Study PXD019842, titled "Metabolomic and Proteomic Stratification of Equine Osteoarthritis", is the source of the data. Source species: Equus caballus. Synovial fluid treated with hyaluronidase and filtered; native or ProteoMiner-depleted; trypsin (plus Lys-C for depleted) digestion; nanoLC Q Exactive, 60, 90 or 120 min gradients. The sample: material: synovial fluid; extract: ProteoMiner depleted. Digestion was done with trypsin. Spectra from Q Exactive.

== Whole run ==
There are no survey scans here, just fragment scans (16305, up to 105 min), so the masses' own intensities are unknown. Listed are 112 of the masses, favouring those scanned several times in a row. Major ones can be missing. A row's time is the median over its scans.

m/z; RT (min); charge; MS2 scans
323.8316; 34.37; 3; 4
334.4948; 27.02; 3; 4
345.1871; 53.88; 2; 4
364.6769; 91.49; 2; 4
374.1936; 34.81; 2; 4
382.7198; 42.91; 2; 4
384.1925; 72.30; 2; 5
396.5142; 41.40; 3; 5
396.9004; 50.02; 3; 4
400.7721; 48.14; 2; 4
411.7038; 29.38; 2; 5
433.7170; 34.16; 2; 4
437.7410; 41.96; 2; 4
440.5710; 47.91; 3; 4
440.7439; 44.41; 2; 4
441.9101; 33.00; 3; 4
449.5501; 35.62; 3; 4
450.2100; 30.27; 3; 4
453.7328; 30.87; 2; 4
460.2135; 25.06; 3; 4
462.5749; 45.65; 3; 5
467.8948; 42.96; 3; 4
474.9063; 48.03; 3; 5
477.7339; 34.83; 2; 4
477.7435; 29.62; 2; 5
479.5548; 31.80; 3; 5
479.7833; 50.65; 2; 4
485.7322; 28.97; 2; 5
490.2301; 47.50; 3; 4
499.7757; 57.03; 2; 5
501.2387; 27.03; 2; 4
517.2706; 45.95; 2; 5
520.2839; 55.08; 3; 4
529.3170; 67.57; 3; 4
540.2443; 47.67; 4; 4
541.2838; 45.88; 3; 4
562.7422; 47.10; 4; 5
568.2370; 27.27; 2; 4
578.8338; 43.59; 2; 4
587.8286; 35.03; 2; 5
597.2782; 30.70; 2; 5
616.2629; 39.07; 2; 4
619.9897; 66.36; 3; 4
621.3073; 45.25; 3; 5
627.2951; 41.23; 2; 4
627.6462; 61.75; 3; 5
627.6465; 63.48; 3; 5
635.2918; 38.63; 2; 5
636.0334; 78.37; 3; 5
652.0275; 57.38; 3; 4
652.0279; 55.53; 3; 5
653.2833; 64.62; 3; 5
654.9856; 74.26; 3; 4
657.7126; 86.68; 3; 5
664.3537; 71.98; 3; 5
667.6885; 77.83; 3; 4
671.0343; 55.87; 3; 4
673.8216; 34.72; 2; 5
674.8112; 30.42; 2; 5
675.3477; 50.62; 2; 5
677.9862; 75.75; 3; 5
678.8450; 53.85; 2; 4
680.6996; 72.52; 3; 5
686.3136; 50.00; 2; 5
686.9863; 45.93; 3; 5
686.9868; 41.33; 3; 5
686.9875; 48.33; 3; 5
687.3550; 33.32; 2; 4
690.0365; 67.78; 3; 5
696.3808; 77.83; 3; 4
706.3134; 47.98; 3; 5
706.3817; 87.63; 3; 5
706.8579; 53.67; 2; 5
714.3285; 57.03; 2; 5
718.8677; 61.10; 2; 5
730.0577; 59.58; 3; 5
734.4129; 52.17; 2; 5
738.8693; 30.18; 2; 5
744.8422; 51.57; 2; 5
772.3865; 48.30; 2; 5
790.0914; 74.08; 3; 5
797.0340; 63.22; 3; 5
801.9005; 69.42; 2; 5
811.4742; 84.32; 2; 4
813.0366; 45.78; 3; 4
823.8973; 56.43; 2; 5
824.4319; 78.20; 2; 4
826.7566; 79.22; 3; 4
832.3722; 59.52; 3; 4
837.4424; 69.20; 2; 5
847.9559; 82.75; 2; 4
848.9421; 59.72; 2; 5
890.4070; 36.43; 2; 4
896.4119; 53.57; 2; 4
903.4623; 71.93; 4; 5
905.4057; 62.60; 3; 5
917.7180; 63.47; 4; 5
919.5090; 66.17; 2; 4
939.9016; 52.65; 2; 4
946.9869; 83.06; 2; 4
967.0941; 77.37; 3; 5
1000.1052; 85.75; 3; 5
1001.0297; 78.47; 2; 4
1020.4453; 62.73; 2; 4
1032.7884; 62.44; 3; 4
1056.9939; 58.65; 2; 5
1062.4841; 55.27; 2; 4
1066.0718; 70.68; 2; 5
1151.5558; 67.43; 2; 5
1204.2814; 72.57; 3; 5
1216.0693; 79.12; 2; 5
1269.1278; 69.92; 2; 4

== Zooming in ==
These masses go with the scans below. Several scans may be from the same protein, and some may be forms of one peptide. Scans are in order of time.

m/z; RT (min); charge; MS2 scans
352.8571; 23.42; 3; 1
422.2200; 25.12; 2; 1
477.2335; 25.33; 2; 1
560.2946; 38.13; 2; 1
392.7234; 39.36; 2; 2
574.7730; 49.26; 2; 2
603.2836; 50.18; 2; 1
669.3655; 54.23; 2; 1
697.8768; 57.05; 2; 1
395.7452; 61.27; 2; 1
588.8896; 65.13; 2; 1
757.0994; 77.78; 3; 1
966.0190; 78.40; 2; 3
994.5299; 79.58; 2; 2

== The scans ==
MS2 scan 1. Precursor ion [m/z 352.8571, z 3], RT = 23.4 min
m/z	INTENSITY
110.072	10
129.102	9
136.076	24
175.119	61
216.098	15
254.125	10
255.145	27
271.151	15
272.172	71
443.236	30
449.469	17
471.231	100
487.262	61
Proposed sequence: NRAEVSQPR, 99%
Source protein: Ubiquitin-like modifier-activating enzyme 1 (UBA1, A0A9L0SGW6)
What each peak is:
- 471.231: b4
- 272.172: y2
- 487.262: y4
- 175.119: y1
- 443.236: a4
- 255.145: y2-NH3
- 216.098: int(SQ)
- 271.151: b2
- 254.125: b2-NH3

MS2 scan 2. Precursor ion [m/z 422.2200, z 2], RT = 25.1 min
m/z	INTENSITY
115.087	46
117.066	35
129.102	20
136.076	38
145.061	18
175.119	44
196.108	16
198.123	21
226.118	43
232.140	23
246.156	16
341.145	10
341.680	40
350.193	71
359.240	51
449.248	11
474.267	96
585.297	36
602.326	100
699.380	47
Proposed sequence: GSPQDLAR, 99%
Source protein: Talin 1 (TLN1, A0A9L0T6A2)
What each peak is:
- 602.326: y5
- 474.267: y4
- 350.193: y6^2
- 359.240: y3
- 699.380: y6
- 175.119: y1
- 226.118: int(PQ)
- 341.680: y6-NH3^2
- 585.297: y5-NH3
- 117.066: a2
- 198.123: int(PQ-CO)
- 145.061: b2
- 246.156: y2
- 341.145: int(PQD)

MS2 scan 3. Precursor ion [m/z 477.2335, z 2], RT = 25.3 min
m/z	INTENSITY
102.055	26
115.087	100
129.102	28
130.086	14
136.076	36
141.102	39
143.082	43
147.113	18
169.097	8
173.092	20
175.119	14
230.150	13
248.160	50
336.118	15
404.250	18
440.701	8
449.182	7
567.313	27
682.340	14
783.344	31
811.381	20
Proposed sequence: AAEDYGVTK, 99%
Source protein: Transgelin (TAGLN, A0A9L0THL3)
What each peak is:
- 115.087: a2
- 248.160: y2
- 143.082: b2
- 136.076: immonium Y
- 129.102: y1-H2O
- 567.313: y5
- 102.055: immonium E
- 811.381: y7
- 404.250: y4
- 147.113: y1
- 336.118: int(DYG)
- 682.340: y6
- 130.086: y1-NH3
- 230.150: y2-H2O

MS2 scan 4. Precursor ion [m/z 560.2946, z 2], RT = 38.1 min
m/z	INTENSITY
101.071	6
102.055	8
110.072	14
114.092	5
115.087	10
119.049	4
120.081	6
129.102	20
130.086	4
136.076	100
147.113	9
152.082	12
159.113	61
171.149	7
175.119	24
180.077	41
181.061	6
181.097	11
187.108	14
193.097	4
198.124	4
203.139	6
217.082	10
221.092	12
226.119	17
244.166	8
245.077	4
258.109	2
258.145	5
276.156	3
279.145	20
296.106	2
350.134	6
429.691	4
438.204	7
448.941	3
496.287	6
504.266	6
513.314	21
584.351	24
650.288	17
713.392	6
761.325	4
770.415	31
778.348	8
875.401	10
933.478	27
Proposed sequence: SVYGEAPQIR, 99%
Source protein: SMB domain-containing protein (F6VTD3)
What each peak is:
- 136.076: immonium Y
- 159.113: a2
- 770.415: y7
- 933.478: y8
- 175.119: y1
- 584.351: y5
- 513.314: y4
- 226.119: int(PQ)
- 187.108: b2
- 221.092: int(YG)
- 102.055: immonium E
- 713.392: y6
- 101.071: immonium Q
- 350.134: int(YGE)
- 496.287: y4-NH3
- 193.097: int(YG-CO)
- 198.124: int(PQ-CO)
- 258.109: int(GEA)

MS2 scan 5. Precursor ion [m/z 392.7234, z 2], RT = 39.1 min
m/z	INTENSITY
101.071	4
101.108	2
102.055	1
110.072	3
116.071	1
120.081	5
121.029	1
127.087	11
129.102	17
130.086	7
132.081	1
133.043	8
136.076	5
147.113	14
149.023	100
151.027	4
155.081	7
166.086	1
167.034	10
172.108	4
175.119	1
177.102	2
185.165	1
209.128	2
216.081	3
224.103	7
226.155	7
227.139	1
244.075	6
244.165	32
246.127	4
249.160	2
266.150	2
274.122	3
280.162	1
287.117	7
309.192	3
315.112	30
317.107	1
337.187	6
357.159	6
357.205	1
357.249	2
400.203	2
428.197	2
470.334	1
Proposed sequence: [Delta:H(2)C(2)]-AGC[Carbamidomethyl]LIPK, 85%
Source protein: a variant or close relative of Albumin (ALB, P35747)
What each peak is:
- 244.165: y2
- 315.112: b3
- 129.102: y1-H2O
- 147.113: y1
- 127.087: a2
- 133.043: immonium C(cam)
- 155.081: b2
- 226.155: y2-H2O
- 130.086: y1-NH3
- 287.117: a3
- 357.249: y3
- 101.108: immonium K
- 428.197: b4
- 400.203: a4
- 470.334: y4
- 227.139: y2-NH3

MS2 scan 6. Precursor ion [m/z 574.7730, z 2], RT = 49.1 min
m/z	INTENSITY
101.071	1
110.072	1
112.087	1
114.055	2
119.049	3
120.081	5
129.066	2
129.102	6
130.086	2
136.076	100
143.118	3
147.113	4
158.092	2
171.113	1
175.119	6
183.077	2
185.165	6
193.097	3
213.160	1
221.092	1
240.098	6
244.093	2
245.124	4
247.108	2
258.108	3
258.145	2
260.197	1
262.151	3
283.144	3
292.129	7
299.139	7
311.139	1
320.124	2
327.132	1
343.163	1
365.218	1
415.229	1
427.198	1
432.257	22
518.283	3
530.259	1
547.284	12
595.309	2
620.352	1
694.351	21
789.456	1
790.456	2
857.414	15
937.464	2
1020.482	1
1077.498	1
Proposed sequence: AGYYFDGISR, 99%
Source protein: Fibulin-1 (FBLN1, A0A3Q2GXX5)
What each peak is:
- 136.076: immonium Y
- 432.257: y4
- 694.351: y6
- 857.414: y7
- 547.284: y5
- 299.139: int(YY-CO)
- 292.129: b3
- 175.119: y1
- 120.081: immonium F
- 245.124: y2-NH3
- 283.144: int(YF-CO)
- 193.097: int(GY-CO)
- 262.151: y2
- 143.118: int(GI-CO)
- 320.124: int(FDG)
- 129.066: b2
- 258.145: int(GIS)
- 158.092: y1-NH3
- 101.071: a2
- 112.087: immonium R-NH3
- 171.113: int(GI)
- 1077.498: y9
- 1020.482: y8
- 221.092: int(GY)
- 415.229: y4-NH3
- 327.132: int(YY)
- 530.259: y5-NH3
- 311.139: int(YF)

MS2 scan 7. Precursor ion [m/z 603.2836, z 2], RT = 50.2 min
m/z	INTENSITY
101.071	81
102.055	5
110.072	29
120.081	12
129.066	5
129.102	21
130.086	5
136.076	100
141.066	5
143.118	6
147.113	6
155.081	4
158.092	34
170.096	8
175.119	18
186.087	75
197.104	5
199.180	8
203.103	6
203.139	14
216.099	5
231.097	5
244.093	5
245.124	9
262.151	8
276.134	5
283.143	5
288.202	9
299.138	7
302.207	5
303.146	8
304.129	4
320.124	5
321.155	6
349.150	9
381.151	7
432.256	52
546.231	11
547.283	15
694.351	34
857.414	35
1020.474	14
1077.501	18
Compared with scan 6, this peptide measures about 57.02 Da heavier. Recurring here: scan 6's y1, y2, y4, y5, y6, y7, y8 and y9. Moved by the same mass: scan 6's b2 to 186.087, b3 to 349.150.
Proposed sequence: [Carbamidomethyl]-AGYYFDGISR, 90%
Source protein: Fibulin-1 (FBLN1, A0A3Q2GXX5)
What each peak is:
- 136.076: immonium Y
- 101.071: a1
- 186.087: b2
- 432.256: y4
- 857.414: y7
- 158.092: a2
- 694.351: y6
- 175.119: y1
- 1077.501: y9
- 547.283: y5
- 1020.474: y8
- 120.081: immonium F
- 245.124: y2-NH3
- 349.150: b3
- 262.151: y2
- 321.155: a3
- 320.124: int(FDG)
- 129.066: b1

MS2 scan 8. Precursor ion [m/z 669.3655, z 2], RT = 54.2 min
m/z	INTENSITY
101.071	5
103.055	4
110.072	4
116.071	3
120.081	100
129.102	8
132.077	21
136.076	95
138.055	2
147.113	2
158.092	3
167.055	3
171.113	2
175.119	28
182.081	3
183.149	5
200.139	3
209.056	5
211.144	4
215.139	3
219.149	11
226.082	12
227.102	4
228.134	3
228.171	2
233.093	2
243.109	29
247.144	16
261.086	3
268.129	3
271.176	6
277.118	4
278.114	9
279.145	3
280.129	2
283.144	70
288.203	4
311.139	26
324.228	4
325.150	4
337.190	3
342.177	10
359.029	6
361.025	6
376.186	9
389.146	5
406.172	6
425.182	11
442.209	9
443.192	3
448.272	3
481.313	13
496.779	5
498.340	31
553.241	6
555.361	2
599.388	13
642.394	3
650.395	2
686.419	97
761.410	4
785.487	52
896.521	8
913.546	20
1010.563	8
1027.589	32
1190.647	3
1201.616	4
Proposed sequence: FYNQVSTPLLR, 99%
Source protein: Inter-alpha-trypsin inhibitor heavy chain 2 (ITIH2, F7DAF6)
What each peak is:
- 120.081: immonium F
- 686.419: y6
- 136.076: immonium Y
- 283.144: a2
- 785.487: y7
- 1027.589: y9
- 498.340: y4
- 243.109: int(NQ)
- 175.119: y1
- 311.139: b2
- 913.546: y8
- 599.388: y5
- 481.313: y4-NH3
- 425.182: b3
- 342.177: int(NQV)
- 278.114: int(YN)
- 1010.563: y9-NH3
- 896.521: y8-NH3
- 553.241: b4
- 271.176: y2-NH3
- 406.172: int(YNQ)
- 101.071: immonium Q
- 183.149: int(PL-CO)
- 211.144: int(PL)
- 288.203: y2
- 324.228: int(PLL)
- 448.272: y8-H2O^2
- 158.092: y1-NH3
- 228.134: int(QV)
- 1190.647: y10
- 200.139: int(QV-CO)

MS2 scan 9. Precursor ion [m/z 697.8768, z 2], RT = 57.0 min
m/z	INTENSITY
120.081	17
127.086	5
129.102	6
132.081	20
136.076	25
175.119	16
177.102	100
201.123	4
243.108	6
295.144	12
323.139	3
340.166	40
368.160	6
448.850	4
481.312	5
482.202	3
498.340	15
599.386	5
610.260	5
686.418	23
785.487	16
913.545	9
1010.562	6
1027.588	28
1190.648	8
Compared with scan 8, the neutral mass is about 57.02 Da heavier. Shared peaks include that scan's y1, y4, y5, y6, y7, y8, y9 and y10. Moved by the same mass: scan 8's b2 to 368.160, b3 to 482.202, b4 to 610.260.
Proposed sequence: [Carbamidomethyl]-FYNQVSTPLLR, 85%
Source protein: Inter-alpha-trypsin inhibitor heavy chain 2 (ITIH2, F7DAF6)
What each peak is:
- 177.102: a1
- 340.166: a2
- 1027.588: y9
- 136.076: immonium Y
- 686.418: y6
- 120.081: immonium F
- 785.487: y7
- 175.119: y1
- 498.340: y4
- 913.545: y8
- 1190.648: y10
- 368.160: b2
- 243.108: int(NQ)
- 1010.562: y9-NH3
- 481.312: y4-NH3
- 610.260: b4
- 599.386: y5
- 482.202: b3

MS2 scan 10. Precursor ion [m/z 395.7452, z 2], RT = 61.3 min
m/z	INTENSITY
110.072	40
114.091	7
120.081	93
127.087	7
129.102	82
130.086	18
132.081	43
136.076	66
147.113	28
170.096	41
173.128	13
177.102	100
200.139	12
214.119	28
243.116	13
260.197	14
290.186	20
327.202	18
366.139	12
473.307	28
Proposed sequence: unidentified

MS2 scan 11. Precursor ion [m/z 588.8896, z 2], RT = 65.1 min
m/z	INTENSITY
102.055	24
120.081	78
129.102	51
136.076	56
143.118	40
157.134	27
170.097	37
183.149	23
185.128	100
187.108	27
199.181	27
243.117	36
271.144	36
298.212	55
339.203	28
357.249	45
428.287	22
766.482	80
Proposed sequence: LALIPLQAPLK, 99%
Source protein: Phospholipid transfer protein (PLTP, F7CR03)
What each peak is:
- 185.128: b2
- 766.482: y7
- 298.212: b3
- 129.102: y1-H2O
- 357.249: y3
- 339.203: int(PLQ)
- 157.134: a2
- 428.287: y4

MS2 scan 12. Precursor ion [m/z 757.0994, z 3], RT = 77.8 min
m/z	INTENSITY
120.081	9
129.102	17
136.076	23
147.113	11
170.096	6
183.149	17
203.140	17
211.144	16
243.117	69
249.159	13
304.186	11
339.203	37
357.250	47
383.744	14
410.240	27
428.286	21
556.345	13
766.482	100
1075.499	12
Compared with scan 11, this peptide measures about 1092.51 Da heavier. The peaks in common include scan 11's y3, y4 and y7.
Proposed sequence: IYSNQSALESLALIPLQAPLK, 90%
Source protein: Phospholipid transfer protein (PLTP, F7CR03)
What each peak is:
- 766.482: y7
- 357.250: y3
- 339.203: int(PLQ)
- 410.240: int(PLQA)
- 136.076: immonium Y
- 428.286: y4
- 129.102: y1-H2O
- 183.149: int(IP-CO)
- 211.144: int(IP)
- 383.744: y7^2
- 249.159: a2
- 556.345: y5
- 1075.499: b10-H2O
- 147.113: y1

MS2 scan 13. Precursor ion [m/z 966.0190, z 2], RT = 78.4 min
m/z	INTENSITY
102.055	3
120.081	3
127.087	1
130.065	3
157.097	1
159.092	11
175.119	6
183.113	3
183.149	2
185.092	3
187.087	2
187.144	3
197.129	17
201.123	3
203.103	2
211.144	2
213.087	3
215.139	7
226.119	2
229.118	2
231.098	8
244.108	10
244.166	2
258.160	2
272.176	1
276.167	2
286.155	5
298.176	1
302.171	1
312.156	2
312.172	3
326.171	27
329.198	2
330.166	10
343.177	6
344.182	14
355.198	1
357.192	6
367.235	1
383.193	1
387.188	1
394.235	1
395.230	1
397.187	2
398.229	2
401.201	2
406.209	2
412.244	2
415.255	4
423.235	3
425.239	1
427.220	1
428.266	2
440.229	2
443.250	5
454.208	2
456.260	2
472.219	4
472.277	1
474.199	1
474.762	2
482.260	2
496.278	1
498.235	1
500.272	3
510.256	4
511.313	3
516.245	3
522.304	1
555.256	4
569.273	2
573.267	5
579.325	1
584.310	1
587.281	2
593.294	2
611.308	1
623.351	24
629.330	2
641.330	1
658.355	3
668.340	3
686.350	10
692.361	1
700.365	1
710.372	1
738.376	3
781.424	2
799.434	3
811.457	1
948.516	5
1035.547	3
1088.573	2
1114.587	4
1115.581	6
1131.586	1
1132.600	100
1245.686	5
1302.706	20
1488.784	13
Proposed sequence: ITEVWGIPSPIDTVFTR, 99%
Source protein: SMB domain-containing protein (F6VTD3)
What each peak is:
- 1132.600: y10
- 326.171: b3-H2O
- 623.351: y5
- 1302.706: y12
- 197.129: b2-H2O
- 344.182: b3
- 1488.784: y13
- 159.092: immonium W
- 244.108: int(WG)
- 686.350: b6
- 330.166: int(TEV)
- 231.098: int(TE)
- 215.139: b2
- 343.177: int(VWG)
- 175.119: y1
- 1115.581: y10-NH3
- 357.192: int(WGI)
- 286.155: int(VW)
- 948.516: y8
- 443.250: b4
- 1245.686: y11
- 472.219: int(EVWG)
- 415.255: a4
- 1114.587: y10-H2O
- 510.256: int(PSPID)
- 187.144: a2
- 423.235: y3
- 120.081: immonium F
- 668.340: b6-H2O
- 183.113: int(TV-H2O)
- 658.355: a6
- 738.376: y6
- 201.123: int(TV)
- 1035.547: y9
- 102.055: immonium E
- 185.092: int(PS)
- 213.087: int(TE-H2O)
- 799.434: b7
- 516.245: int(TEVW)
- 183.149: int(IP-CO)
- 229.118: int(EV)
- 276.167: y2
- 258.160: int(VW-CO)
- 629.330: b5
- 312.156: int(TEV-H2O)
- 456.260: int(VWGI)
- 474.762: y8^2
- 203.103: int(TE-CO)
- 781.424: b7-H2O
- 211.144: int(IP)
- 406.209: y3-NH3
- 425.239: b4-H2O
- 298.176: int(IPS)
- 157.097: int(PS-CO)
- 395.230: int(IPSP)
- 427.220: int(PIDT)
- 522.304: y4
- 355.198: int(GIPS)
- 611.308: int(PSPIDT)

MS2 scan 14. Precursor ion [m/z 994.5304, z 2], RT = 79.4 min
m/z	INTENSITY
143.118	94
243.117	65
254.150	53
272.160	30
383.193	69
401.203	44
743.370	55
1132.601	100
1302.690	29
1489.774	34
Proposed sequence: [Carbamidomethyl]-ITEVWGIPSPIDTVFTR, 40%
Source protein: SMB domain-containing protein (F6VTD3), if the peptide is right
What each peak is:
- 1132.601: y10
- 143.118: a1
- 383.193: b3-H2O
- 743.370: b6
- 254.150: b2-H2O
- 401.203: b3
- 272.160: b2
- 1302.690: y12

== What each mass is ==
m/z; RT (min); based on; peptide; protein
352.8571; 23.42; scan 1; NRAEVSQPR; UBA1
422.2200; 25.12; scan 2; GSPQDLAR; TLN1
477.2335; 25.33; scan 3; AAEDYGVTK; TAGLN
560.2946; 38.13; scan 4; SVYGEAPQIR; SMB domain-containing protein (F6VTD3)
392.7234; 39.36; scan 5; [Delta:H(2)C(2)]-AGC[Carbamidomethyl]LIPK; a variant or close relative of ALB
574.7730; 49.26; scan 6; AGYYFDGISR; FBLN1
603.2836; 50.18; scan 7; [Carbamidomethyl]-AGYYFDGISR; FBLN1
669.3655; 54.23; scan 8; FYNQVSTPLLR; ITIH2
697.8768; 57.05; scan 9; [Carbamidomethyl]-FYNQVSTPLLR; ITIH2
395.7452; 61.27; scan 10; not assigned; -
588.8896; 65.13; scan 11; LALIPLQAPLK; PLTP
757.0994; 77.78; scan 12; IYSNQSALESLALIPLQAPLK; PLTP
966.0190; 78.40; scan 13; ITEVWGIPSPIDTVFTR; SMB domain-containing protein (F6VTD3)
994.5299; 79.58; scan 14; [Carbamidomethyl]-ITEVWGIPSPIDTVFTR (only a guess); SMB domain-containing protein (F6VTD3), if the peptide is right

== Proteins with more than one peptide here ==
- Scans 4 and 13: 2 peptides of SMB domain-containing protein (F6VTD3). These scans cover residues 151-167 and 257-266 of its 374 residues. Scan 14 may belong here too.
- Scans 11 and 12: 2 peptides of Phospholipid transfer protein (PLTP, F7CR03). These scans cover residues 446-466 of its 547 residues.